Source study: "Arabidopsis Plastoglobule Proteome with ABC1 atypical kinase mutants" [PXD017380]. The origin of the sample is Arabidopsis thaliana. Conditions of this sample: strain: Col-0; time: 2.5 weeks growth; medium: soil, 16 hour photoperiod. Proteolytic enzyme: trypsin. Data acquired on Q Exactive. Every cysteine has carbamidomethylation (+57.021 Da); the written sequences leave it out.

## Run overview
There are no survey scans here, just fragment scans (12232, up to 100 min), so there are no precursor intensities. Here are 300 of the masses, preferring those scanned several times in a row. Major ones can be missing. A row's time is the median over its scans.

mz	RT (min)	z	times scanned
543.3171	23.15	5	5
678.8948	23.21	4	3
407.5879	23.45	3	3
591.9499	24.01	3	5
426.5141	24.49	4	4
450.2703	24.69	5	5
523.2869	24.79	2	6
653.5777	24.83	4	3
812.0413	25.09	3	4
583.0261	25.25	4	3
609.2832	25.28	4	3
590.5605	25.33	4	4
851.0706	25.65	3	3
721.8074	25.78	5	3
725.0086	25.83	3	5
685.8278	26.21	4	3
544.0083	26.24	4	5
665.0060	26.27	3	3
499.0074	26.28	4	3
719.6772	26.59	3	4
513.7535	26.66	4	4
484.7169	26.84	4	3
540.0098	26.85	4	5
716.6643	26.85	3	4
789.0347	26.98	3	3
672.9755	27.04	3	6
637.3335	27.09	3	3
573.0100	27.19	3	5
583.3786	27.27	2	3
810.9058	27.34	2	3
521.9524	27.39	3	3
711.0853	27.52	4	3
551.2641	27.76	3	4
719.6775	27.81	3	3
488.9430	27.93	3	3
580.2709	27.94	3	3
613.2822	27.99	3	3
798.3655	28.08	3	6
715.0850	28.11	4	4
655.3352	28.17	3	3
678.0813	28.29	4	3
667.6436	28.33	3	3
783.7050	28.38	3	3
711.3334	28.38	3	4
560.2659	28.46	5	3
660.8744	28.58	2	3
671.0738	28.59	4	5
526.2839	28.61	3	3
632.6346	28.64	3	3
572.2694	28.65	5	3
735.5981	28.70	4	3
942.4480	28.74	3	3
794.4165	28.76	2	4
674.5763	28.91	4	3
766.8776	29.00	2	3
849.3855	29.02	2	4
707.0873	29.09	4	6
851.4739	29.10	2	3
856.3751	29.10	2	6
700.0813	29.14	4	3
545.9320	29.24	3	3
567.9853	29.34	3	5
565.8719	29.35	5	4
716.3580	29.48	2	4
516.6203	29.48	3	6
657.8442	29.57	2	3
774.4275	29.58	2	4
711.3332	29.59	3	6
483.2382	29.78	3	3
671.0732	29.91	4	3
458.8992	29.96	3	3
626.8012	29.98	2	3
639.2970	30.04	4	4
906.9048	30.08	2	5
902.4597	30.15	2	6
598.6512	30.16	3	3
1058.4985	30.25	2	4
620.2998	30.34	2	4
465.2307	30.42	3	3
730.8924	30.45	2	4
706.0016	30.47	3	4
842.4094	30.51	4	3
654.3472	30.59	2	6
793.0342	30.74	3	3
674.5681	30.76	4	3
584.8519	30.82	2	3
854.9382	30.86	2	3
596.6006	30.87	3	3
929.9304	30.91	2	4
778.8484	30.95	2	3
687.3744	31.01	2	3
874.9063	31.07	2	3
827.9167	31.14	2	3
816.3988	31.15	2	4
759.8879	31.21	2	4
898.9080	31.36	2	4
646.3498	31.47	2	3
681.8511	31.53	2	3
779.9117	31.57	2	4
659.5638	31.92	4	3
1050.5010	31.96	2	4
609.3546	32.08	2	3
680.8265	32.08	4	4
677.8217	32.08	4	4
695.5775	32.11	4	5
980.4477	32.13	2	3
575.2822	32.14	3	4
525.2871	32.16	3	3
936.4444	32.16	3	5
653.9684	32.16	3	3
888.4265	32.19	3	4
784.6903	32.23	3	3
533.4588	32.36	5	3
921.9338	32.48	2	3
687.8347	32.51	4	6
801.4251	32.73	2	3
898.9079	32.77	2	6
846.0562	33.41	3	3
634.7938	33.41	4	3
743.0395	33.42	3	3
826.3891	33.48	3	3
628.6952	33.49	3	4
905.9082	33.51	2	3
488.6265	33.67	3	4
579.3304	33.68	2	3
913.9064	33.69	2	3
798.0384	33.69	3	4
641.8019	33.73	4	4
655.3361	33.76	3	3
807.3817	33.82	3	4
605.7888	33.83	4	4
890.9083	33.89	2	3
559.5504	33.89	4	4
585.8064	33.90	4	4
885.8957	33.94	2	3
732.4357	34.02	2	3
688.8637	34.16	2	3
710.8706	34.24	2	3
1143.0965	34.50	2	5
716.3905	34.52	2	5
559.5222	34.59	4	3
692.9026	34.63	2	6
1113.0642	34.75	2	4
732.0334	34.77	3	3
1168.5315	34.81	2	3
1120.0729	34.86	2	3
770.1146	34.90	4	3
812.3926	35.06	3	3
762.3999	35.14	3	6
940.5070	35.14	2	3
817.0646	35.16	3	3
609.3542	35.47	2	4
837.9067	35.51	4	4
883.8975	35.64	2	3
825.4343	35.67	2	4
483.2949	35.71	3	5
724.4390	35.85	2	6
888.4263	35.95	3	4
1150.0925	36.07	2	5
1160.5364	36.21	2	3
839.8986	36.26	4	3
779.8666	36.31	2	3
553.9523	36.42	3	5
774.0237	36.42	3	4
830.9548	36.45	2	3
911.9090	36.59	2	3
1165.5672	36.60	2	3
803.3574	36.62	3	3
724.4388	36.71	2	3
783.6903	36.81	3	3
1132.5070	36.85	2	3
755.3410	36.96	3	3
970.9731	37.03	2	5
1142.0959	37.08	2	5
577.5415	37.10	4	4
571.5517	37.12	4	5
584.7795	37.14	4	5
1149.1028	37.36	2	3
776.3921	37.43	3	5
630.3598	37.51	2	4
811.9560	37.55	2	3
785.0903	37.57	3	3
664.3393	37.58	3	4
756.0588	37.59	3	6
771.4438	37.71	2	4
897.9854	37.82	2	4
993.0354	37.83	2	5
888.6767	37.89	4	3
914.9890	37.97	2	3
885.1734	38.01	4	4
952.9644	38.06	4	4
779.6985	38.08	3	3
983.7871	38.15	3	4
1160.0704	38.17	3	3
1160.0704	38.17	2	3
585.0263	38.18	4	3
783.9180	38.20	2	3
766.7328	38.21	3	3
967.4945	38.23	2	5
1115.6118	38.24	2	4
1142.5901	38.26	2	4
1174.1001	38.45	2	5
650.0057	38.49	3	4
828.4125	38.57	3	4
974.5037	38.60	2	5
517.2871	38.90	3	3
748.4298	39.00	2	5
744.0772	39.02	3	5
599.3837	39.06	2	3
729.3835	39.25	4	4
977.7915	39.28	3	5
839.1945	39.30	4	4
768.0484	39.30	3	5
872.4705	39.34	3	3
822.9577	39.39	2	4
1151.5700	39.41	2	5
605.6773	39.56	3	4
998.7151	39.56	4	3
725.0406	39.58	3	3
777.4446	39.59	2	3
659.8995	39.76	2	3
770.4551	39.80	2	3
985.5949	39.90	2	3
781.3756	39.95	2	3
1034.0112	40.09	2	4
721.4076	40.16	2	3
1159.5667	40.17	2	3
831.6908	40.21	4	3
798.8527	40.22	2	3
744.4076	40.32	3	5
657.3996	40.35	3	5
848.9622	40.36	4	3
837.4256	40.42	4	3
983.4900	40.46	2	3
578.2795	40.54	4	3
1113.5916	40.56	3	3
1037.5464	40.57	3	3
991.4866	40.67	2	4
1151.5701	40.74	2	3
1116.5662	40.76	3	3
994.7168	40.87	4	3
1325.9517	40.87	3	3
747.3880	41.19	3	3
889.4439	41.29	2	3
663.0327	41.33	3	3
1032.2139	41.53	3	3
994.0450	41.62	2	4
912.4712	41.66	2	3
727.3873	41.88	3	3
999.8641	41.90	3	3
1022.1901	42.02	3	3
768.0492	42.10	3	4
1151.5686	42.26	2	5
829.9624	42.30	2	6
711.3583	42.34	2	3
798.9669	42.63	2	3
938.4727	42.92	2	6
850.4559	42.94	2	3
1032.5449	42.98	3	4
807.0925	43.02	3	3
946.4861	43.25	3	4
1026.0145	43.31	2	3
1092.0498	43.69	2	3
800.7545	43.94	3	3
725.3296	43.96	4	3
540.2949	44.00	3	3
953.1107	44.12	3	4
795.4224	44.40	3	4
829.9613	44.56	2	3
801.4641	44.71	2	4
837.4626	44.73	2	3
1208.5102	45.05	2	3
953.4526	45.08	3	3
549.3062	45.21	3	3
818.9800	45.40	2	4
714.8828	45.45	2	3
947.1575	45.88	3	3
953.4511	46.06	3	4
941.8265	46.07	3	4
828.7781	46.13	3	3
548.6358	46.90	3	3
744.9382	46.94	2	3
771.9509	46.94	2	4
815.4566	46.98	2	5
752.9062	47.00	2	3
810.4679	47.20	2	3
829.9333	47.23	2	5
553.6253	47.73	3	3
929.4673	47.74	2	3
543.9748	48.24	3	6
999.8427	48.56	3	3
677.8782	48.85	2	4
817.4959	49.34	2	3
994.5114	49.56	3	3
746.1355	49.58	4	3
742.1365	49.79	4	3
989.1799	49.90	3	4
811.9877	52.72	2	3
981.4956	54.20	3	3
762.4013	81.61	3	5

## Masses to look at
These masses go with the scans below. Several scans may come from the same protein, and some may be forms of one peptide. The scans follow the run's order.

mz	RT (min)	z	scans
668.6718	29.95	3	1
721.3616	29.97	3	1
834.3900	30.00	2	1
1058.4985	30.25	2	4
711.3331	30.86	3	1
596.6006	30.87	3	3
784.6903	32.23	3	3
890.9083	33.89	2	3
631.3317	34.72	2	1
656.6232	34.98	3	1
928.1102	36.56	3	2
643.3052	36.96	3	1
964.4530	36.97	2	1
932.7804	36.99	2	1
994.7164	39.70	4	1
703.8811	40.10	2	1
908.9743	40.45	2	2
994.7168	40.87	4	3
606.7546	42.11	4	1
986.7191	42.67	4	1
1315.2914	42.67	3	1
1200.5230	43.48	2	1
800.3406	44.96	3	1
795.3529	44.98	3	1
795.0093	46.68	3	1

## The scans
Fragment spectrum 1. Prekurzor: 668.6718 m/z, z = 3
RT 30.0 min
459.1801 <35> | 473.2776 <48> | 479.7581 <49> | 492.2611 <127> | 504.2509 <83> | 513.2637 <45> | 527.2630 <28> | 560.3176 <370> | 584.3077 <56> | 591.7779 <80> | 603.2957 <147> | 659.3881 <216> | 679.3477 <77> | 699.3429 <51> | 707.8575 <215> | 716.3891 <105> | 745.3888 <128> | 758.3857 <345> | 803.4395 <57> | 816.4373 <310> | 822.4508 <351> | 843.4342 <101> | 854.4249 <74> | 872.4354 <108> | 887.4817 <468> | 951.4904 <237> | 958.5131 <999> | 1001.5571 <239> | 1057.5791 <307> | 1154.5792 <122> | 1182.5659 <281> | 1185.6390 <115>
Fragment annotation:
| m/z | ion |
|---|---|
| 473.2776 | y4 |
| 560.3176 | y5 +S |
| 659.3881 | y6 +V |
| 822.4508 | y7 +Y |
| 951.4904 | y8 +E |
| 603.2957 | b6 |
| 716.3891 | b7 +L |
| 527.2630 | b10^2+ +SSY |
| 1182.5659 | b11 +E |
| 591.7779 | b11^2+ |
| 872.4354 | b9-18 |
Matches:
1. GTHHAVLSSYEYVSQGLR (good)
Protein: Ribulose bisphosphate carboxylase/oxygenase activase, chloroplastic (RCA, P10896)

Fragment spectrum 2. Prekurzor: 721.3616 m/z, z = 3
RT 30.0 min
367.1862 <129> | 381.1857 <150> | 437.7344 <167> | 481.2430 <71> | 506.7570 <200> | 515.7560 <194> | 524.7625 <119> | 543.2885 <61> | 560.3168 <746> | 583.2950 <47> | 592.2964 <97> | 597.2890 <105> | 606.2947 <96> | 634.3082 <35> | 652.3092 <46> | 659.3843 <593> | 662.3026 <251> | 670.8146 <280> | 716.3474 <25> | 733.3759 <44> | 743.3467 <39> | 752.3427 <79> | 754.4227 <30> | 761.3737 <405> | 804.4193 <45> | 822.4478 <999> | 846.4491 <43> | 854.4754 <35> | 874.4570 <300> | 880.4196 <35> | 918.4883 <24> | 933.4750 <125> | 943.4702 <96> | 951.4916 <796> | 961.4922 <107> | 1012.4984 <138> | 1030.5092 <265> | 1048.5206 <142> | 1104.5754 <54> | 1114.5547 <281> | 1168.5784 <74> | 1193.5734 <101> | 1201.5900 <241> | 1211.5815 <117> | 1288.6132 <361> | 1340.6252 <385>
Compared with scan 1, this peptide measures about 158.07 Da heavier. The peaks in common include scan 1's y5, y6, y7 and y8. Moved by the same mass, divided by the ion's charge: that scan's b6 to 761.3737 (b8 here), b7 to 874.4570 (b9 here), b10^2+ to 606.2947 (b12^2+ here), b11 to 1340.6252 (b13 here), b11^2+ to 670.8146 (b13^2+ here).
Fragment annotation:
| m/z | ion |
|---|---|
| 560.3168 | y5 |
| 659.3843 | y6 +V |
| 822.4478 | y7 +Y |
| 951.4916 | y8 +E |
| 1114.5547 | y9 +Y |
| 1201.5900 | y10 +S |
| 1288.6132 | y11 +S |
| 662.3026 | b7 |
| 761.3737 | b8 +V |
| 381.1857 | b8^2+ |
| 874.4570 | b9 +L |
| 437.7344 | b9^2+ |
| 961.4922 | b10 +S |
| 481.2430 | b10^2+ |
| 1048.5206 | b11 +S |
| 524.7625 | b11^2+ |
| 1211.5815 | b12 +Y |
| 606.2947 | b12^2+ |
| 1340.6252 | b13 +E |
| 670.8146 | b13^2+ |
| 752.3427 | b14^2+ +Y |
| 543.2885 | y5-17 |
| 933.4750 | y8-18 |
| 592.2964 | y10-18^2+ |
| 943.4702 | b10-18 |
| 1030.5092 | b11-18 |
| 515.7560 | b11-18^2+ |
| 1193.5734 | b12-18 |
| 597.2890 | b12-18^2+ |
| 634.3082 | a7 |
| 733.3759 | a8 |
Matches:
1. GTGTHHAVLSSYEYVSQGLR (good)
Protein: Ribulose bisphosphate carboxylase/oxygenase activase, chloroplastic (RCA, P10896)

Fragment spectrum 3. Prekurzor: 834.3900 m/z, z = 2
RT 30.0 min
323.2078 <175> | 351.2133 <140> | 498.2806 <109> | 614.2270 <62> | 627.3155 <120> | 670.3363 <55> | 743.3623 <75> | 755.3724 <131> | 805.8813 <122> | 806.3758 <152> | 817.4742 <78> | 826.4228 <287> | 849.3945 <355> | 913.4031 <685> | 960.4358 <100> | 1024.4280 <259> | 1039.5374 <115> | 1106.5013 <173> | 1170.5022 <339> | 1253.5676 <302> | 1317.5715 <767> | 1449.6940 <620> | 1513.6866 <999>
Fragment annotation:
| m/z | ion |
|---|---|
| 913.4031 | y7 |
| 1170.5022 | y9 +EQ |
| 1317.5715 | y10 +F |
| 1513.6866 | y12 +PV |
| 805.8813 | y13^2+ +P |
| 498.2806 | b5 |
| 627.3155 | b6 +E |
| 755.3724 | b7 +Q |
| 1024.4280 | y8-17 |
| 1106.5013 | y9-64 |
| 1253.5676 | y10-64 |
| 1449.6940 | y12-64 |
| 806.3758 | y13^2+ M+1 |
Matches:
1. GPPVFEQPEM(+15.99)TYEK (fair)
2. GPPVFEQP(+15.99)EMTYEK (speculative)
Protein: Ribulose bisphosphate carboxylase/oxygenase activase, chloroplastic (RCA, P10896)

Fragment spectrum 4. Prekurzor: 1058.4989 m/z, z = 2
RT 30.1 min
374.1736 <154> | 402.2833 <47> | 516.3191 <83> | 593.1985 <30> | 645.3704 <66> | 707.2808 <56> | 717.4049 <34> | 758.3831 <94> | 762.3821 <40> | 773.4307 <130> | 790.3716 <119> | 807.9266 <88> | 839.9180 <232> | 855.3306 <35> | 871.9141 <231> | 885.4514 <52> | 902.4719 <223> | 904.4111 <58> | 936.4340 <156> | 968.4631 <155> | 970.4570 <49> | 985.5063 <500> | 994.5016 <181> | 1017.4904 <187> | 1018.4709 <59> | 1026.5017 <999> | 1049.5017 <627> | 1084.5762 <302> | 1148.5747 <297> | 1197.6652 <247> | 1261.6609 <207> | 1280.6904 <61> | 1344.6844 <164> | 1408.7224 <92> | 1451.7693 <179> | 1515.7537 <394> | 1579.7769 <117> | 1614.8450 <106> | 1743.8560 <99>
Fragment annotation:
| m/z | ion |
|---|---|
| 402.2833 | y3 +VKR |
| 516.3191 | y4 +N |
| 645.3704 | y5 +E |
| 773.4307 | y6 +Q |
| 902.4719 | y7 +E |
| 1049.5017 | y8 +M(+15.99) |
| 1148.5747 | y9 +V |
| 1261.6609 | y10 +L |
| 1579.7769 | y13 +GNM(+15.99) |
| 790.3716 | y13^2+ |
| 871.9141 | y14^2+ +Y |
| 936.4340 | y15^2+ +E |
| 374.1736 | b3 +LME |
| 855.3306 | b7 |
| 885.4514 | y7-17 |
| 985.5063 | y8-64 |
| 1084.5762 | y9-64 |
| 1197.6652 | y10-64 |
| 1515.7537 | y13-64 |
| 758.3831 | y13-64^2+ |
| 839.9180 | y14-64^2+ |
| 1026.5017 | p-64^2+ |
Matches:
1. LMEYGNM(+15.99)LVM(+15.99)EQENVKR (firm)
Protein: Ribulose bisphosphate carboxylase/oxygenase activase, chloroplastic (RCA, P10896)

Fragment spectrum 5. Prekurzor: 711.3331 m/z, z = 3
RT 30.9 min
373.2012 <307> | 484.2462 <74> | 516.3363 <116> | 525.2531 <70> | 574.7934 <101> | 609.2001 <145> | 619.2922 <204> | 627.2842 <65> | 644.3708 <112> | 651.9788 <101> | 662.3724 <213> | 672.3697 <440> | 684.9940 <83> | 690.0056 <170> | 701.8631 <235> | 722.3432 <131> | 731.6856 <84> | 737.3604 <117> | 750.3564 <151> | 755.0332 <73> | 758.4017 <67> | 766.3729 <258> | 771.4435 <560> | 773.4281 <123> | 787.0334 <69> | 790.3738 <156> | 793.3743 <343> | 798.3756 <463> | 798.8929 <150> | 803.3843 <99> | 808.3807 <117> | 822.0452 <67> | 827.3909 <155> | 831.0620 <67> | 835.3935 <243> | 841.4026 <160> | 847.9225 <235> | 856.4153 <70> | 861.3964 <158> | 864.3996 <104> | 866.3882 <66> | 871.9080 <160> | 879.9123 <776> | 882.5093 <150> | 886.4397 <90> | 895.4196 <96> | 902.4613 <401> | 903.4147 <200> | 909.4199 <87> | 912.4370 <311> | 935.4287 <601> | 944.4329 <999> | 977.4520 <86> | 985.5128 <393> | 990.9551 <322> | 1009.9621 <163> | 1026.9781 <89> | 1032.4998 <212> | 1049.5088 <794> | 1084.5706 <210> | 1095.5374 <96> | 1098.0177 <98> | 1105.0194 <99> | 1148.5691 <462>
Against scan 4, the neutral mass is about 15.99 Da heavier. Shared peaks include scan 4's y6, y7, y8 and y9. Moved by the same mass, divided by the ion's charge: that scan's y13^2+ to 798.3756, y14^2+ to 879.9123, y15^2+ to 944.4329.
Fragment annotation:
| m/z | ion |
|---|---|
| 773.4281 | y6 |
| 902.4613 | y7 +E |
| 1049.5088 | y8 +M(+15.99) |
| 525.2531 | y8^2+ |
| 1148.5691 | y9 +V |
| 574.7934 | y9^2+ |
| 798.3756 | y13^2+ |
| 879.9123 | y14^2+ +Y |
| 944.4329 | y15^2+ +E |
| 1009.9621 | y16^2+ +M |
| 985.5128 | y8-64 |
| 1084.5706 | y9-64 |
| 912.4370 | y15-64^2+ |
| 935.4287 | y15-18^2+ |
Matches:
1. LMEYGNM(+31.99)LVM(+15.99)EQENVKR (good)
Protein: Ribulose bisphosphate carboxylase/oxygenase activase, chloroplastic (RCA, P10896)

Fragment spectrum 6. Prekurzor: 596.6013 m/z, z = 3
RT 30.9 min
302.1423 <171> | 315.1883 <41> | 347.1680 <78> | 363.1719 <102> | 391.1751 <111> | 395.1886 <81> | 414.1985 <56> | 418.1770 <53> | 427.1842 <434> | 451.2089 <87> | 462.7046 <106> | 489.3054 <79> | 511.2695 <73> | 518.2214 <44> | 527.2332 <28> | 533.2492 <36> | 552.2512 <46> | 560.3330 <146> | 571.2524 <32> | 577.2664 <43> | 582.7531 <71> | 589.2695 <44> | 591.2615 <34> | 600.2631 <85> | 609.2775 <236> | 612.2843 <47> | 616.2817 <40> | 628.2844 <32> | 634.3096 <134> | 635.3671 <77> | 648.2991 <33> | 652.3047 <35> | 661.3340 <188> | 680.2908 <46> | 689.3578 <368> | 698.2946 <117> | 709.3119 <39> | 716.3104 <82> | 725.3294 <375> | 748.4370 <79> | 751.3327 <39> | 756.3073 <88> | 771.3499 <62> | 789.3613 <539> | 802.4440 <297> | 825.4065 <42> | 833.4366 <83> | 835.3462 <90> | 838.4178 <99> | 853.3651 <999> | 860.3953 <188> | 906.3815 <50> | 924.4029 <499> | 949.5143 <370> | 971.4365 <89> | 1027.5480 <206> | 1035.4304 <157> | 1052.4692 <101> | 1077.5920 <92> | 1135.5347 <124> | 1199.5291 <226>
Fragment annotation:
| m/z | ion |
|---|---|
| 451.2089 | y4 |
| 552.2512 | y5 +T |
| 609.2775 | y6 +G |
| 756.3073 | y7 +M(+15.99) |
| 853.3651 | y8 +P |
| 427.1842 | y8^2+ |
| 924.4029 | y9 +A |
| 462.7046 | y9^2+ |
| 1052.4692 | y10 +Q |
| 1199.5291 | y11 +F |
| 600.2631 | y11^2+ |
| 589.2695 | b6 |
| 591.2615 | y6-18 |
| 789.3613 | y8-64 |
| 835.3462 | y8-18 |
| 395.1886 | y8-64^2+ |
| 418.1770 | y8-18^2+ |
| 906.3815 | y9-18 |
| 1035.4304 | y10-17 |
| 518.2214 | y10-17^2+ |
| 1135.5347 | y11-64 |
| 571.2524 | b6-18 |
Matches:
1. GMVDSVFQAPM(+15.99)GTGTHH (firm)
Protein: Ribulose bisphosphate carboxylase/oxygenase activase, chloroplastic (RCA, P10896)

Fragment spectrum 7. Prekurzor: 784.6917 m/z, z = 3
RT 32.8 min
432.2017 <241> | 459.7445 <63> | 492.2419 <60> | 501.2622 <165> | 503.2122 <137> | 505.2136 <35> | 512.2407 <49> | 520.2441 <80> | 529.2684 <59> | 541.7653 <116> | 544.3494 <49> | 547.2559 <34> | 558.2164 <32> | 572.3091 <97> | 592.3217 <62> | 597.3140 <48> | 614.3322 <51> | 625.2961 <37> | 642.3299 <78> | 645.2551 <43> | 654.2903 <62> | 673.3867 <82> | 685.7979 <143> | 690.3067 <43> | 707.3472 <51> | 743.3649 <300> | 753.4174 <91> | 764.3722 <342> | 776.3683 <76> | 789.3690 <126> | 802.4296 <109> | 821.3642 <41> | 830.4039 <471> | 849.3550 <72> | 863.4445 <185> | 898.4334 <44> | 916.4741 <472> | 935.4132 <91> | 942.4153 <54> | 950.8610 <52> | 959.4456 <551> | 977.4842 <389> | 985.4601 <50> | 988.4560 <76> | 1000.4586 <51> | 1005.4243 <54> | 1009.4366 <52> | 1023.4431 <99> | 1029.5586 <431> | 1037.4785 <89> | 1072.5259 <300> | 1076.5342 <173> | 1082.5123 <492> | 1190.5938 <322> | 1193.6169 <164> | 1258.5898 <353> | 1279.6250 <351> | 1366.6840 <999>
Fragment annotation:
| m/z | ion |
|---|---|
| 501.2622 | y5 |
| 572.3091 | y6 +A |
| 743.3649 | y8 +GN |
| 830.4039 | y9 +S |
| 959.4456 | y10 +E |
| 1072.5259 | y11 +L |
| 1258.5898 | y13 +GE |
| 1082.5123 | y21^2+ |
| 789.3690 | b7 |
| 1023.4431 | b9 +M(+15.99)S |
| 942.4153 | y10-17 |
| 1005.4243 | b9-18 |
Matches:
1. MGINPIM(+31.99)M(+15.99)SAGELESGNAGEPAK (speculative)
2. M(+15.99)GINPIM(+31.99)MSAGELESGNAGEPAK (speculative)
Protein: Ribulose bisphosphate carboxylase/oxygenase activase, chloroplastic (RCA, P10896), if the peptide is right

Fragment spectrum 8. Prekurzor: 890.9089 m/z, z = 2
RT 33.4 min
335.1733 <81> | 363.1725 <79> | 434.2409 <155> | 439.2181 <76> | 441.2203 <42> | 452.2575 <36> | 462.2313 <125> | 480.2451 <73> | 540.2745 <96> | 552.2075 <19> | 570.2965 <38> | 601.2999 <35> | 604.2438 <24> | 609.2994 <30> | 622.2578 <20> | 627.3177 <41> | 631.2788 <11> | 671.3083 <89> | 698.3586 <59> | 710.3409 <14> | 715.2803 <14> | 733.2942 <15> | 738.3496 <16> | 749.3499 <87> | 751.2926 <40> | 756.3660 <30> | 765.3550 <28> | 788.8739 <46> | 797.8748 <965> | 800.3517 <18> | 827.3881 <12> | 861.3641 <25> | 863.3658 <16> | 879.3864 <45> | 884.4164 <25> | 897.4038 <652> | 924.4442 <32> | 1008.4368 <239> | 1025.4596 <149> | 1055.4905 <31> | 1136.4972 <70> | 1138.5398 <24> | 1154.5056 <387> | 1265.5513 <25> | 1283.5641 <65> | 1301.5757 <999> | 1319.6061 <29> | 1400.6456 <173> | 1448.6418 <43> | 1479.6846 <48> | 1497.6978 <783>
Fragment annotation:
| m/z | ion |
|---|---|
| 439.2181 | y3 +YEK |
| 540.2745 | y4 +T |
| 671.3083 | y5 +M |
| 800.3517 | y6 +E |
| 897.4038 | y7 +P |
| 1025.4596 | y8 +Q |
| 1154.5056 | y9 +E |
| 1301.5757 | y10 +F |
| 1400.6456 | y11 +V |
| 1497.6978 | y12 +P |
| 749.3499 | y12^2+ |
| 797.8748 | y13^2+ +P |
| 480.2451 | b5 |
| 627.3177 | b6 +F |
| 756.3660 | b7 +E |
| 884.4164 | b8 +Q |
| 879.3864 | y7-18 |
| 1008.4368 | y8-17 |
| 1136.4972 | y9-18 |
| 1283.5641 | y10-18 |
| 1479.6846 | y12-18 |
| 788.8739 | y13-18^2+ |
| 363.1725 | b4-18 |
| 462.2313 | b5-18 |
| 609.2994 | b6-18 |
| 738.3496 | b7-18 |
| 570.2965 | int PPVFE |
| 601.2999 | int PVFEQ |
| 622.2578 | int PEMTY |
Matches:
1. EGPPVFEQPEMTYEK (firm)
Protein: Ribulose bisphosphate carboxylase/oxygenase activase, chloroplastic (RCA, P10896)

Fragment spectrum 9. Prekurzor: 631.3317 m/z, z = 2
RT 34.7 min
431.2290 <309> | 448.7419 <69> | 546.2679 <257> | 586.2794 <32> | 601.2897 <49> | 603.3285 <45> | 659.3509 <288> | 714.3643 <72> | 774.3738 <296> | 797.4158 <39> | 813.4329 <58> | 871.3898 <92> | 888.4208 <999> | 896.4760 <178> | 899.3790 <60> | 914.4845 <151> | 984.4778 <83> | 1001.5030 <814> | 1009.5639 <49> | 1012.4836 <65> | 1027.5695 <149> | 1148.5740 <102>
Fragment annotation:
| m/z | ion |
|---|---|
| 546.2679 | y6 |
| 659.3509 | y7 +L |
| 774.3738 | y8 +D |
| 888.4208 | y9 +N |
| 1001.5030 | y10 +I |
| 1148.5740 | y11 +F |
| 871.3898 | y9-17 |
| 984.4778 | y10-17 |
Matches:
1. LFINDLDAGAGR (firm)
Protein: Ribulose bisphosphate carboxylase/oxygenase activase, chloroplastic (RCA, P10896)

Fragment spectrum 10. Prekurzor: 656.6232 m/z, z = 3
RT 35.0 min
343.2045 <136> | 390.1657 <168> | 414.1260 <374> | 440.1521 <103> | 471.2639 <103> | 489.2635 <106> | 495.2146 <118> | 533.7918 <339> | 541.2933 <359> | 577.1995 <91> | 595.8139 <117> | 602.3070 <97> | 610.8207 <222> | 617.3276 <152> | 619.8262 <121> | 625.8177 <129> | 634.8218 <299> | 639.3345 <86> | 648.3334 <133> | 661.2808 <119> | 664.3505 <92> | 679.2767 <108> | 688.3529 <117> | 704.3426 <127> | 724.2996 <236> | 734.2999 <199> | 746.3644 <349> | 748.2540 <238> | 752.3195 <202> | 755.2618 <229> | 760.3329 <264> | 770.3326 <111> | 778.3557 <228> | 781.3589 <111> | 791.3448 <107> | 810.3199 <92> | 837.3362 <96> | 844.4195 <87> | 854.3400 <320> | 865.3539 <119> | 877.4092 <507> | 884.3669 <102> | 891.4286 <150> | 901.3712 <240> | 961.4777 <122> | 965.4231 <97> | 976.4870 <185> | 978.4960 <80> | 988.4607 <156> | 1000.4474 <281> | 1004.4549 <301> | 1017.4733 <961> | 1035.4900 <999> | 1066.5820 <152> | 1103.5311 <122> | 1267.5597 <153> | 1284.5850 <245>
Fragment annotation:
| m/z | ion |
|---|---|
| 489.2635 | y4 |
| 617.3276 | y5 +Q |
| 746.3644 | y6 +E |
| 877.4092 | y7 +M |
| 976.4870 | y8 +V |
| 414.1260 | b3 +LM(+15.99)E(+23.96) |
| 577.1995 | b4 +Y |
| 748.2540 | b6 +GN |
| 471.2639 | y4-18 |
Matches:
1. LM(+15.99)EYGNMLVMEQENVK plus an aluminium ion in place of three protons (+23.958 Da), site not determined (good)
Protein: Ribulose bisphosphate carboxylase/oxygenase activase, chloroplastic (RCA, P10896)

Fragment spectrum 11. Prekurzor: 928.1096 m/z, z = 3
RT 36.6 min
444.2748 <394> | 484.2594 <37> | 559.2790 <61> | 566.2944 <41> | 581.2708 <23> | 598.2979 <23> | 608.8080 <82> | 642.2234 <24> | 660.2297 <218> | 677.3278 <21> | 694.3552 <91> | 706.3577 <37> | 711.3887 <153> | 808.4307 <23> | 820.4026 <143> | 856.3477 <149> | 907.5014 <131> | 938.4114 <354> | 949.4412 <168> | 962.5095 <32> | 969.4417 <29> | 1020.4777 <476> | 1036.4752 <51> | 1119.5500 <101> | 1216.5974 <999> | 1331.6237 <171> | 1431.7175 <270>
Fragment annotation:
| m/z | ion |
|---|---|
| 559.2790 | y5 |
| 706.3577 | y6 +F |
| 820.4026 | y7 +N |
| 949.4412 | y8 +E |
| 1020.4777 | y9 +A |
| 1119.5500 | y10 +V |
| 1216.5974 | y11 +P |
| 608.8080 | y11^2+ |
| 1331.6237 | y12 +D |
| 938.4114 | y17^2+ |
| 1036.4752 | y19^2+ +PV |
| 484.2594 | b5 |
| 598.2979 | b6 +N |
| 711.3887 | b7 +L |
| 808.4307 | b8 +P |
| 907.5014 | b9 +V |
| 581.2708 | b6-17 |
| 694.3552 | b7-17 |
| 660.2297 | int PEGCTD |
Matches:
1. GAQQVNLPVPEGCTDPVAENFDPTAR (firm)
Protein: Ribulose bisphosphate carboxylase/oxygenase activase, chloroplastic (RCA, P10896)

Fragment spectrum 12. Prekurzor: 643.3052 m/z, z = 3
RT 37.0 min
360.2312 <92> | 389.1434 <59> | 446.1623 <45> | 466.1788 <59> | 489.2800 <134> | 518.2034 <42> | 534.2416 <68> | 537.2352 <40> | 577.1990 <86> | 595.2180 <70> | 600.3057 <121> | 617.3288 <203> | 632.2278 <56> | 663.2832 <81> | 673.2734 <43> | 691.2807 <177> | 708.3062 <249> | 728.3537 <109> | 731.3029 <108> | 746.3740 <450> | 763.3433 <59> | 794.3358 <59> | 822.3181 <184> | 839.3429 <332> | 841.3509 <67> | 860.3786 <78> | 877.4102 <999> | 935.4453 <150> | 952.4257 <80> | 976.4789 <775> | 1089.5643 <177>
Against scan 10, the neutral mass is about 39.95 Da lighter. Shared peaks include that scan's y5, y6, y7 and y8. Shifted by that mass: that scan's b4 to 537.2352, b6 to 708.3062.
Fragment annotation:
| m/z | ion |
|---|---|
| 360.2312 | y3 +NVK |
| 617.3288 | y5 +QE |
| 746.3740 | y6 +E |
| 877.4102 | y7 +M |
| 976.4789 | y8 +V |
| 1089.5643 | y9 +L |
| 537.2352 | b4 |
| 708.3062 | b6 +GN |
| 839.3429 | b7 +M |
| 952.4257 | b8 +L |
| 600.3057 | y5-17 |
| 728.3537 | y6-18 |
| 860.3786 | y7-17 |
| 691.2807 | b6-17 |
| 822.3181 | b7-17 |
| 466.1788 | int YGNM |
Matches:
1. LMEYGNMLVMEQENVK (firm)
Protein: Ribulose bisphosphate carboxylase/oxygenase activase, chloroplastic (RCA, P10896)

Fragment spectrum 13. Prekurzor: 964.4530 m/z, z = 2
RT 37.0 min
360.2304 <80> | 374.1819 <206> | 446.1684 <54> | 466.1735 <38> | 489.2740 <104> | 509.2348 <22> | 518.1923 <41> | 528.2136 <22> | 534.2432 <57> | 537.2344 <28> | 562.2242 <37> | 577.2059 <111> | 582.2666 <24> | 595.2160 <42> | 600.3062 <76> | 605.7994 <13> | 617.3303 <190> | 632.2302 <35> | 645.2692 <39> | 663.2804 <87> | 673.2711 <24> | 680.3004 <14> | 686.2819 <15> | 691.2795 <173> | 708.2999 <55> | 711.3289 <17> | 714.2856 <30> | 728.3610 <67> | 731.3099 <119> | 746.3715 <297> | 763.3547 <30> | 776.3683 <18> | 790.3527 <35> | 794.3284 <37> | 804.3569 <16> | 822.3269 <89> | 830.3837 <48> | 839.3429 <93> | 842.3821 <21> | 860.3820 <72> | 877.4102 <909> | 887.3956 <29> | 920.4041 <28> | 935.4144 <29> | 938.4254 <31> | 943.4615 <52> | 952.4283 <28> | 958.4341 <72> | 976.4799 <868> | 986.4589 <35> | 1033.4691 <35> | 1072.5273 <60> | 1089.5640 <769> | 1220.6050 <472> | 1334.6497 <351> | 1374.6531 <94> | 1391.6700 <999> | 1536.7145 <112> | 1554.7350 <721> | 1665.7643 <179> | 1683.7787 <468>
The same neutral mass as scan 12, in a different charge state and at about the same time. Recurring here: scan 12's b6, b7, b8, y5, y6, y7, y8 and y9.
Fragment annotation:
| m/z | ion |
|---|---|
| 617.3303 | y5 |
| 746.3715 | y6 +E |
| 877.4102 | y7 +M |
| 976.4799 | y8 +V |
| 1089.5640 | y9 +L |
| 1220.6050 | y10 +M |
| 1334.6497 | y11 +N |
| 1391.6700 | y12 +G |
| 1554.7350 | y13 +Y |
| 1683.7787 | y14 +E |
| 537.2344 | b4 |
| 708.2999 | b6 +GN |
| 839.3429 | b7 +M |
| 952.4283 | b8 +L |
| 600.3062 | y5-17 |
| 728.3610 | y6-18 |
| 860.3820 | y7-17 |
| 1374.6531 | y12-17 |
| 1536.7145 | y13-18 |
| 1665.7643 | y14-18 |
| 691.2795 | b6-17 |
| 466.1735 | int YGNM |
| 518.1923 | int MEQE |
Matches:
1. LMEYGNMLVMEQENVK (firm)
Protein: Ribulose bisphosphate carboxylase/oxygenase activase, chloroplastic (RCA, P10896)

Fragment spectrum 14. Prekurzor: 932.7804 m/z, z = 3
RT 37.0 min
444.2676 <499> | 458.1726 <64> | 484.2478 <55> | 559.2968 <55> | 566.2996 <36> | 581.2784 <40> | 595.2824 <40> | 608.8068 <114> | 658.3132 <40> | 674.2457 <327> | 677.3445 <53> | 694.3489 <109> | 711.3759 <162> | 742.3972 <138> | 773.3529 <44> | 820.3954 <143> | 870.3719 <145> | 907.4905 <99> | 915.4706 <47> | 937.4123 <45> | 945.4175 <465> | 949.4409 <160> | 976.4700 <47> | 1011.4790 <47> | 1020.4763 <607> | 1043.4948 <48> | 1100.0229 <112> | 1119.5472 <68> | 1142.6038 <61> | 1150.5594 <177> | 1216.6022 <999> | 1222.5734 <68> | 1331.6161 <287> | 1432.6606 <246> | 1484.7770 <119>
Fragment annotation:
| m/z | ion |
|---|---|
| 820.3954 | y7 |
| 949.4409 | y8 +E |
| 1020.4763 | y9 +A |
| 1119.5472 | y10 +V |
| 1216.6022 | y11 +P |
| 608.8068 | y11^2+ |
| 1331.6161 | y12 +D |
| 1432.6606 | y13 +T |
| 945.4175 | y17^2+ |
| 1043.4948 | y19^2+ +PV |
| 1100.0229 | y20^2+ +L |
| 484.2478 | b5 |
| 711.3759 | b7 +NL |
| 907.4905 | b9 +PV |
| 581.2784 | b6-17 |
| 694.3489 | b7-17 |
| 458.1726 | int PE(+14.02)GC |
| 674.2457 | int PE(+14.02)GCTD |
Matches:
1. GAQQVNLPVPE(+14.02)GCTDPVAENFDPTAR (speculative)
Protein: Ribulose bisphosphate carboxylase/oxygenase activase, chloroplastic (RCA, P10896), if the peptide is right

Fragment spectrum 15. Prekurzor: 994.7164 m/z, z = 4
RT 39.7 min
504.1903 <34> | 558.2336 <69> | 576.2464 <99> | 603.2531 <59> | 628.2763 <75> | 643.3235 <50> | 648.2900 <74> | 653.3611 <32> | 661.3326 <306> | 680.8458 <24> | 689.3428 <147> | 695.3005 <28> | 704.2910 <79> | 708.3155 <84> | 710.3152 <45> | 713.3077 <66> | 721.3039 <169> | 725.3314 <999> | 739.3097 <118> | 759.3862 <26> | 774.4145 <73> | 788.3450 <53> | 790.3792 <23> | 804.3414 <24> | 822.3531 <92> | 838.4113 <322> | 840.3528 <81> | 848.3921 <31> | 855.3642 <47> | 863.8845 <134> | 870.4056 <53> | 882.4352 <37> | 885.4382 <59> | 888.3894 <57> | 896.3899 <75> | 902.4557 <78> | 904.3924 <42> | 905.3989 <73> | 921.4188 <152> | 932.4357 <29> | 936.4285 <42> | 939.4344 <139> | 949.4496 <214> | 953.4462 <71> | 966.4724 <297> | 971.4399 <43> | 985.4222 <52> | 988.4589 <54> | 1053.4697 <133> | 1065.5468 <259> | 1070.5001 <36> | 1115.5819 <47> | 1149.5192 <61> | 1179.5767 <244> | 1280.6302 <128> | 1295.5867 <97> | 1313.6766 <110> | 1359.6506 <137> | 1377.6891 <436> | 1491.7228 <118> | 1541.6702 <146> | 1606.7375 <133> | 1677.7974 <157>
Fragment annotation:
| m/z | ion |
|---|---|
| 628.2763 | y5 |
| 725.3314 | y6 +P |
| 838.4113 | y7 +L |
| 966.4724 | y8 +Q |
| 1065.5468 | y9 +V |
| 1179.5767 | y10 +N |
| 1280.6302 | y11 +T |
| 1377.6891 | y12 +P |
| 689.3428 | y12^2+ |
| 1491.7228 | y13 +N |
| 1606.7375 | y14 +D |
| 1677.7974 | y15 +A |
| 576.2464 | b6 |
| 739.3097 | b7 +Y |
| 840.3528 | b8 +T |
| 939.4344 | b9 +V |
| 1053.4697 | b10 +N |
| 1295.5867 | b12 +NQ |
| 1541.6702 | b14 +M(+15.99)V |
| 661.3326 | y6-64 |
| 708.3155 | y6-17 |
| 774.4145 | y7-64 |
| 949.4496 | y8-17 |
| 1115.5819 | y10-64 |
| 1359.6506 | y12-18 |
| 558.2336 | b6-18 |
| 721.3039 | b7-18 |
| 822.3531 | b8-18 |
| 921.4188 | b9-18 |
| 1149.5192 | b11-18 |
| 504.1903 | int NNQM(+15.99) |
| 653.3611 | int PTNVQL |
Matches:
1. MGGTTQYTVNNQM(+15.99)VNATLMNIADNPTNVQLPGM(+15.99)YNK (fair)
2. MGGTTQYTVNNQMVNATLM(+15.99)NIADNPTNVQLPGM(+15.99)YNK (speculative)
Protein: Ribulose bisphosphate carboxylase/oxygenase activase, chloroplastic (RCA, P10896)

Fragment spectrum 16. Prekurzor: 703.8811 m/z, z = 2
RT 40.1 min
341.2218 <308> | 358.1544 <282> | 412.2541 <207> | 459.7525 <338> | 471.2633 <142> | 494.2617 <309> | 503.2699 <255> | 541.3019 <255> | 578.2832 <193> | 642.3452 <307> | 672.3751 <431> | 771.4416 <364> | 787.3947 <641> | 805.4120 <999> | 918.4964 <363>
Fragment annotation:
| m/z | ion |
|---|---|
| 341.2218 | b3 +VQL |
| 412.2541 | b4 +A |
| 541.3019 | b5 +E |
| 642.3452 | b6 +T |
| 805.4120 | b7 +Y |
| 918.4964 | b8 +L |
| 471.2633 | y5-18 |
| 787.3947 | b7-18 |
Matches:
1. VQLAETYLSQAAL (firm)
Protein: Ribulose bisphosphate carboxylase/oxygenase activase, chloroplastic (RCA, P10896)

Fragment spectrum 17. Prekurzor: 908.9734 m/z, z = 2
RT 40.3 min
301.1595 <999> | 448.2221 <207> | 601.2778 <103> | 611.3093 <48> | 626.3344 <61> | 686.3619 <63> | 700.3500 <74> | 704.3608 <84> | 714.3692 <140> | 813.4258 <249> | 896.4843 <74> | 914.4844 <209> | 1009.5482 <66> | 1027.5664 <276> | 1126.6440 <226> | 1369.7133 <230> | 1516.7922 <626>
Fragment annotation:
| m/z | ion |
|---|---|
| 448.2221 | y4 |
| 601.2778 | b5 |
| 714.3692 | b6 +I |
| 813.4258 | b7 +V |
| 914.4844 | b8 +T |
| 1027.5664 | b9 +L |
| 1126.6440 | b10 +V |
| 1369.7133 | b12 +DQ |
| 1516.7922 | b13 +F |
| 896.4843 | b8-18 |
| 1009.5482 | b9-18 |
Matches:
1. IKDEDIVTLVDQFPGQ (firm)
Protein: Ribulose bisphosphate carboxylase/oxygenase activase, chloroplastic (RCA, P10896)

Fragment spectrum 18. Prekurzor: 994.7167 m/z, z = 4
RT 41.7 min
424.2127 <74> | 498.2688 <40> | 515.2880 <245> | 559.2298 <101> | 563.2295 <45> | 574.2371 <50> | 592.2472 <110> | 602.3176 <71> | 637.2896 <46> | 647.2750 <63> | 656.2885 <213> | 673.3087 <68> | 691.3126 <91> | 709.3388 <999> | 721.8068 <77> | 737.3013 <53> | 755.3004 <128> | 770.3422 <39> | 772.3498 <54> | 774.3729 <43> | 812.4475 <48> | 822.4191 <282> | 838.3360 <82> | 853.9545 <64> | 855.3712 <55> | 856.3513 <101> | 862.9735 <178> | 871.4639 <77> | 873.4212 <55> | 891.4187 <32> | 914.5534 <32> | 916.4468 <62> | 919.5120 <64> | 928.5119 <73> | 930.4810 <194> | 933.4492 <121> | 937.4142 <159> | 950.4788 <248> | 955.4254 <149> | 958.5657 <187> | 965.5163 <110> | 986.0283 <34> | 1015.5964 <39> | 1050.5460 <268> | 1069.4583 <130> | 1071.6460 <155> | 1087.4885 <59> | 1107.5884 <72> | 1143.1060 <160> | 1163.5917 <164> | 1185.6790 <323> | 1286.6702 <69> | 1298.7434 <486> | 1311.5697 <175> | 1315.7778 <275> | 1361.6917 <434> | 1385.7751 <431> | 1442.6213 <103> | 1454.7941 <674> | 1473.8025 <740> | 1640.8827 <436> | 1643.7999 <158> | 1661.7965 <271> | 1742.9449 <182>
Fragment annotation:
| m/z | ion |
|---|---|
| 424.2127 | y3 +YNK |
| 709.3388 | y6 +PGM |
| 822.4191 | y7 +L |
| 950.4788 | y8 +Q |
| 1163.5917 | y10 +NV |
| 1361.6917 | y12 +PT |
| 1661.7965 | y15 +ADN |
| 592.2472 | b6 |
| 755.3004 | b7 +Y |
| 856.3513 | b8 +T |
| 955.4254 | b9 +V |
| 1069.4583 | b10 +N |
| 1311.5697 | b12 +NQ |
| 1442.6213 | b13 +M |
| 933.4492 | y8-17 |
| 1643.7999 | y15-18 |
| 574.2371 | b6-18 |
| 737.3013 | b7-18 |
| 838.3360 | b8-18 |
| 891.4187 | b9-64 |
| 937.4142 | b9-18 |
| 563.2295 | int PGMYN |
Matches:
1. M(+15.99)GGTTQYTVNNQMVNATLM(+15.99)NIADNPTNVQLPGMYNK (good)
Protein: Ribulose bisphosphate carboxylase/oxygenase activase, chloroplastic (RCA, P10896)

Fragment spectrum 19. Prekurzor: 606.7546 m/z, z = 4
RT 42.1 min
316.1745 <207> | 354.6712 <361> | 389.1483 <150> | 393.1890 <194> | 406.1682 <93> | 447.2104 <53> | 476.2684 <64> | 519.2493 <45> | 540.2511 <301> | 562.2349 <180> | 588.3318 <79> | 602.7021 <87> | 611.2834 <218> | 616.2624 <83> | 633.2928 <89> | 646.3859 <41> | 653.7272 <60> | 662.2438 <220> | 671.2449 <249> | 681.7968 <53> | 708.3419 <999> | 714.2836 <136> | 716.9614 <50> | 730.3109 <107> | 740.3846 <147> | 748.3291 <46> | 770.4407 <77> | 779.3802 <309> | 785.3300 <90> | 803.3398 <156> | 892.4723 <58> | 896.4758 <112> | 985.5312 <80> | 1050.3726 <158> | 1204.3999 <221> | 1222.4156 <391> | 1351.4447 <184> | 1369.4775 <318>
Fragment annotation:
| m/z | ion |
|---|---|
| 540.2511 | y4 |
| 611.2834 | y5 +A |
| 708.3419 | y6 +P |
| 354.6712 | y6^2+ |
| 779.3802 | y7 +A |
| 892.4723 | y8 +I |
| 406.1682 | b3 +QYN |
| 519.2493 | b4 +L |
| 1050.3726 | b8 |
| 1222.4156 | b10 +DG |
| 1369.4775 | b11 +F |
| 389.1483 | b3-17 |
| 1204.3999 | b10-18 |
| 1351.4447 | b11-18 |
| 447.2104 | int PAFM |
| 562.2349 | int PAFMD |
Matches:
1. QYNLDNMM(+15.99)DGFYIAPAFMDK + an aluminium ion in place of three protons (+23.958 Da) (site open) (tentative)
2. QYNLDNM(+15.99)MDGFYIAPAFMDK + an aluminium ion in place of three protons (+23.958 Da) (site open) (tentative)
Protein: Ribulose bisphosphate carboxylase/oxygenase activase, chloroplastic (RCA, P10896)

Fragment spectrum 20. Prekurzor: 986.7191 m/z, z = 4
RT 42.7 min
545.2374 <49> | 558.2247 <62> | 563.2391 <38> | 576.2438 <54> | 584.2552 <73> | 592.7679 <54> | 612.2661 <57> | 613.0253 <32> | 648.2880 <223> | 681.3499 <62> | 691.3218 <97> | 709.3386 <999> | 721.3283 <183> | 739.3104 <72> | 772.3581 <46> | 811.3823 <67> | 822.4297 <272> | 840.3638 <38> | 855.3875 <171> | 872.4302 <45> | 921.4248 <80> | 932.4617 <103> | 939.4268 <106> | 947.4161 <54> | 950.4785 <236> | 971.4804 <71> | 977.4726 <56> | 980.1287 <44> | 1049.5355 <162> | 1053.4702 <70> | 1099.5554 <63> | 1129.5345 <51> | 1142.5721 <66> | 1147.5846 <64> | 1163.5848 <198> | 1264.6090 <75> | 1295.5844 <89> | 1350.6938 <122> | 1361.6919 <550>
Relative to scan 18, this peptide measures about 31.99 Da lighter. Recurring here: that scan's y6, y7, y8, y10 and y12.
Fragment annotation:
| m/z | ion |
|---|---|
| 709.3386 | y6 |
| 822.4297 | y7 +L |
| 950.4785 | y8 +Q |
| 1049.5355 | y9 +V |
| 1163.5848 | y10 +N |
| 1361.6919 | y12 +PT |
| 681.3499 | y12^2+ |
| 576.2438 | b6 |
| 739.3104 | b7 +Y |
| 840.3638 | b8 +T |
| 939.4268 | b9 +V |
| 1053.4702 | b10 +N |
| 1295.5844 | b12 +NQ |
| 558.2247 | b6-18 |
| 921.4248 | b9-18 |
Matches:
1. MGGTTQYTVNNQMVNATLMNIADNPTNVQLPGMYNK (good)
Protein: Ribulose bisphosphate carboxylase/oxygenase activase, chloroplastic (RCA, P10896)

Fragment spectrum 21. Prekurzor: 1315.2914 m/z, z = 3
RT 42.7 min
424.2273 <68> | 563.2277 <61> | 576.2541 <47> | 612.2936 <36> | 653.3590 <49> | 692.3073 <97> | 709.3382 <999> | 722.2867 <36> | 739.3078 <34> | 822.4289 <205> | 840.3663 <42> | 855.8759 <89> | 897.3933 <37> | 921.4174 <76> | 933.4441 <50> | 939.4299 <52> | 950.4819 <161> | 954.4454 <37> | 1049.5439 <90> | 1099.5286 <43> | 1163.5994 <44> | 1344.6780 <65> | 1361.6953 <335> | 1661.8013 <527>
The same neutral mass as scan 20, in a different charge state and at about the same time. Recurring here: scan 20's b8, b9, y6, y7, y8, y9, y10 and y12.
Fragment annotation:
| m/z | ion |
|---|---|
| 424.2273 | y3 +YNK |
| 612.2936 | y5 +GM |
| 709.3382 | y6 +P |
| 822.4289 | y7 +L |
| 950.4819 | y8 +Q |
| 1049.5439 | y9 +V |
| 1163.5994 | y10 +N |
| 1361.6953 | y12 +PT |
| 1661.8013 | y15 +ADN |
| 576.2541 | b6 |
| 739.3078 | b7 +Y |
| 840.3663 | b8 +T |
| 939.4299 | b9 +V |
| 692.3073 | y6-17 |
| 933.4441 | y8-17 |
| 1344.6780 | y12-17 |
| 722.2867 | b7-17 |
| 921.4174 | b9-18 |
| 563.2277 | int PGMYN |
Matches:
1. MGGTTQYTVNNQMVNATLMNIADNPTNVQLPGMYNK (good)
Protein: Ribulose bisphosphate carboxylase/oxygenase activase, chloroplastic (RCA, P10896)

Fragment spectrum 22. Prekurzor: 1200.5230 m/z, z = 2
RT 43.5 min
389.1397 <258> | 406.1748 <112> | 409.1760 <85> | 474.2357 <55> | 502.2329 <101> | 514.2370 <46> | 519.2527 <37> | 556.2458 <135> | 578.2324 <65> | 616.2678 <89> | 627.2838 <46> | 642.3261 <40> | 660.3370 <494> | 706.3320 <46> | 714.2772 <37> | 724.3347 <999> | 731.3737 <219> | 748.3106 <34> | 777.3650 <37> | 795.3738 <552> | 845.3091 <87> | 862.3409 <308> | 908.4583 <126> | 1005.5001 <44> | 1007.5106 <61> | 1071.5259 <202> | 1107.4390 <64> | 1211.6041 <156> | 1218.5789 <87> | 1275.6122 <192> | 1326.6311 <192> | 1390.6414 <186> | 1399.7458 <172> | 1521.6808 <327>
Fragment annotation:
| m/z | ion |
|---|---|
| 409.1760 | y3 +M(+15.99)DK |
| 556.2458 | y4 +F |
| 627.2838 | y5 +A |
| 724.3347 | y6 +P |
| 795.3738 | y7 +A |
| 908.4583 | y8 +I |
| 1071.5259 | y9 +Y |
| 1275.6122 | y11 +GF |
| 1390.6414 | y12 +D |
| 1521.6808 | y13 +M |
| 406.1748 | b3 +QYN |
| 519.2527 | b4 +L |
| 660.3370 | y6-64 |
| 706.3320 | y6-18 |
| 731.3737 | y7-64 |
| 777.3650 | y7-18 |
| 502.2329 | b4-17 |
| 862.3409 | b7-17 |
| 578.2324 | int PAFM(+15.99)D |
Matches:
1. QYNLDNMMDGFYIAPAFM(+15.99)DK (firm)
Protein: Ribulose bisphosphate carboxylase/oxygenase activase, chloroplastic (RCA, P10896)

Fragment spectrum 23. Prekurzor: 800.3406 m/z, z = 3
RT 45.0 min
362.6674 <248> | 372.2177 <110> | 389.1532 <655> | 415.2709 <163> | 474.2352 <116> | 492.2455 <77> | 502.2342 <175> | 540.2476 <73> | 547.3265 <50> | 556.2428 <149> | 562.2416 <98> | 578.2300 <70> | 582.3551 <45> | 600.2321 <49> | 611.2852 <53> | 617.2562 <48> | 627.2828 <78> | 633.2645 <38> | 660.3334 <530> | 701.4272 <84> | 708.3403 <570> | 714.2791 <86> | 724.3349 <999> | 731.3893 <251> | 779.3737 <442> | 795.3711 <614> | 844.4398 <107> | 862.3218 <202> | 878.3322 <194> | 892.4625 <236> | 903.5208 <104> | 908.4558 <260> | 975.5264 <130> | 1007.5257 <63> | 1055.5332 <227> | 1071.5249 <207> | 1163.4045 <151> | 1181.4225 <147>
Against scan 22, the neutral mass is about 1.03 Da lighter. Shared peaks include that scan's y4, y5, y6, y7, y8 and y9.
Fragment annotation:
| m/z | ion |
|---|---|
| 556.2428 | y4 |
| 627.2828 | y5 +A |
| 724.3349 | y6 +P |
| 362.6674 | y6^2+ |
| 795.3711 | y7 +A |
| 908.4558 | y8 +I |
| 1071.5249 | y9 +Y |
| 502.2342 | b4 |
| 617.2562 | b5 +D |
| 878.3322 | b7 +NM(+15.99) |
| 1181.4225 | b10 +MDG |
| 492.2455 | y4-64 |
| 660.3334 | y6-64 |
| 1007.5257 | y9-64 |
| 600.2321 | b5-17 |
| 714.2791 | b6-17 |
| 1163.4045 | b10-18 |
| 474.2352 | a4 |
| 578.2300 | int PAFM(+15.99)D |
Matches:
1. (-17.03)-QYNLDNM(+15.99)MDGFYIAPAFM(+15.99)DK (good)
2. (-17.03)-QYNLDNMM(+15.99)DGFYIAPAFM(+15.99)DK (speculative)
Protein: Ribulose bisphosphate carboxylase/oxygenase activase, chloroplastic (RCA, P10896)

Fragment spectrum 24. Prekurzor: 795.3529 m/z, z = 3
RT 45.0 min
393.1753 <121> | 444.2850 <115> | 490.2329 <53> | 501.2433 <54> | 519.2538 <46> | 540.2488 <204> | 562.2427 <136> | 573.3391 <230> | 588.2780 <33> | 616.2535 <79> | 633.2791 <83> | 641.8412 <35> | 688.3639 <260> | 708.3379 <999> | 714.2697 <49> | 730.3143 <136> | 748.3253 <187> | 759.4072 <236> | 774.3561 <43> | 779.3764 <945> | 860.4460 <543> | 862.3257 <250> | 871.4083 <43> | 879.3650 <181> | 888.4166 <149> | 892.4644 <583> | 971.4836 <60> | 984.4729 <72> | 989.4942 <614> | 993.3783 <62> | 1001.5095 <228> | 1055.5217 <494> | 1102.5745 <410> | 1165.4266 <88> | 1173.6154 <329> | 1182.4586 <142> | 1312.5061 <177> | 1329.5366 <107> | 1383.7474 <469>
Against scan 22, this peptide measures about 15.99 Da lighter. Shared peaks include that scan's b4. Moved by the same mass: that scan's y3 to 393.1753, y4 to 540.2488, y6 to 708.3379, y7 to 779.3764, y8 to 892.4644.
Fragment annotation:
| m/z | ion |
|---|---|
| 393.1753 | y3 +MDK |
| 540.2488 | y4 +F |
| 708.3379 | y6 +PA |
| 779.3764 | y7 +A |
| 892.4644 | y8 +I |
| 1055.5217 | y9 +Y |
| 519.2538 | b4 |
| 748.3253 | b6 +DN |
| 879.3650 | b7 +M |
| 1182.4586 | b10 +MDG |
| 1329.5366 | b11 +F |
| 501.2433 | b4-18 |
| 730.3143 | b6-18 |
| 993.3783 | b8-17 |
| 1165.4266 | b10-17 |
| 1312.5061 | b11-17 |
Matches:
1. QYNLDNMMDGFYIAPAFMDK (firm)
Protein: Ribulose bisphosphate carboxylase/oxygenase activase, chloroplastic (RCA, P10896)
Probably mixed in: NIDFAQAAGLPLAIETADEGLVR, 3+, precursor 795.42. Ions: b4 490.2329, y5 573.3391, y6 688.3639, y8 860.4460, b9 888.4166, y9 989.4942, b10 1001.5095, y10 1102.5745, y11 1173.6154, y13 1383.7474

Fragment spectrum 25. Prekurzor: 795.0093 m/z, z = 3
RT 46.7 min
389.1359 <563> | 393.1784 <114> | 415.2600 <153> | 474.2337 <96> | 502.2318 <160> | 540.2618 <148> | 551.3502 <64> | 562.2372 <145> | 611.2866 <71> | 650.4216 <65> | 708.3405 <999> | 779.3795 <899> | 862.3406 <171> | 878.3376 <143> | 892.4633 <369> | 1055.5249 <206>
Relative to scan 23, the neutral mass is about 15.99 Da lighter. The peaks in common include scan 23's b4 and b7. Moved by the same mass: scan 23's y5 to 611.2866, y6 to 708.3405, y7 to 779.3795, y8 to 892.4633, y9 to 1055.5249.
Fragment annotation:
| m/z | ion |
|---|---|
| 393.1784 | y3 +MDK |
| 611.2866 | y5 +AF |
| 708.3405 | y6 +P |
| 779.3795 | y7 +A |
| 892.4633 | y8 +I |
| 1055.5249 | y9 +Y |
| 502.2318 | b4 |
| 878.3376 | b7 +DNM(+15.99) |
| 474.2337 | a4 |
| 562.2372 | int PAFMD |
Matches:
1. (-17.03)-QYNLDNM(+15.99)MDGFYIAPAFMDK (tentative)
2. (-17.03)-QYNLDNMM(+15.99)DGFYIAPAFMDK (speculative)
Protein: Ribulose bisphosphate carboxylase/oxygenase activase, chloroplastic (RCA, P10896)

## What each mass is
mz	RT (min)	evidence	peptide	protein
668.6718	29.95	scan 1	GTHHAVLSSYEYVSQGLR	RCA
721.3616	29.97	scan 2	GTGTHHAVLSSYEYVSQGLR	RCA
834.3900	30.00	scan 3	GPPVFEQPEM(+15.99)TYEK (site uncertain)	RCA
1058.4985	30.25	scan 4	LMEYGNM(+15.99)LVM(+15.99)EQENVKR	RCA
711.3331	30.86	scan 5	LMEYGNM(+31.99)LVM(+15.99)EQENVKR	RCA
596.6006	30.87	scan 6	GMVDSVFQAPM(+15.99)GTGTHH	RCA
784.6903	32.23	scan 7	MGINPIM(+31.99)M(+15.99)SAGELESGNAGEPAK (only a guess)	RCA, if the peptide is right
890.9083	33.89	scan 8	EGPPVFEQPEMTYEK	RCA
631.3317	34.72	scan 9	LFINDLDAGAGR	RCA
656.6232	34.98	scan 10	LM(+15.99)EYGNMLVMEQENVK + an aluminium ion in place of three protons (+23.958 Da) (site open)	RCA
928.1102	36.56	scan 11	GAQQVNLPVPEGCTDPVAENFDPTAR	RCA
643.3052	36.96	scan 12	LMEYGNMLVMEQENVK	RCA
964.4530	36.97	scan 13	LMEYGNMLVMEQENVK	RCA
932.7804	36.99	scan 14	GAQQVNLPVPE(+14.02)GCTDPVAENFDPTAR (only a guess)	RCA, if the peptide is right
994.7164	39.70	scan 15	MGGTTQYTVNNQM(+15.99)VNATLMNIADNPTNVQLPGM(+15.99)YNK (site uncertain)	RCA
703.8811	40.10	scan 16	VQLAETYLSQAAL	RCA
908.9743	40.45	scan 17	IKDEDIVTLVDQFPGQ	RCA
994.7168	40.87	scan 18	M(+15.99)GGTTQYTVNNQMVNATLM(+15.99)NIADNPTNVQLPGMYNK	RCA
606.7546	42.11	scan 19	QYNLDNMM(+15.99)DGFYIAPAFMDK with an aluminium ion in place of three protons (+23.958 Da); the site is not settled (site uncertain)	RCA
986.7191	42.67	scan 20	MGGTTQYTVNNQMVNATLMNIADNPTNVQLPGMYNK	RCA
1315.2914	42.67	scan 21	MGGTTQYTVNNQMVNATLMNIADNPTNVQLPGMYNK	RCA
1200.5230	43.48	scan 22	QYNLDNMMDGFYIAPAFM(+15.99)DK	RCA
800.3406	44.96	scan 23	(-17.03)-QYNLDNM(+15.99)MDGFYIAPAFM(+15.99)DK (site uncertain)	RCA
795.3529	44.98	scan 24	QYNLDNMMDGFYIAPAFMDK	RCA
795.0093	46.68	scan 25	(-17.03)-QYNLDNM(+15.99)MDGFYIAPAFMDK (site uncertain)	RCA

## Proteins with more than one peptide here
- Scans 1, 2, 3, 4, 5, 6, 8, 9, 10, 11, 12, 13, 15, 16, 17, 18, 19, 20, 21, 22, 23, 24 and 25: 13 peptides of Ribulose bisphosphate carboxylase/oxygenase activase, chloroplastic (RCA, P10896). These scans cover residues 90-140, 225-272, 325-340, 378-422 and 439-464 of its 474 residues. Scans 7 and 14 may belong here too.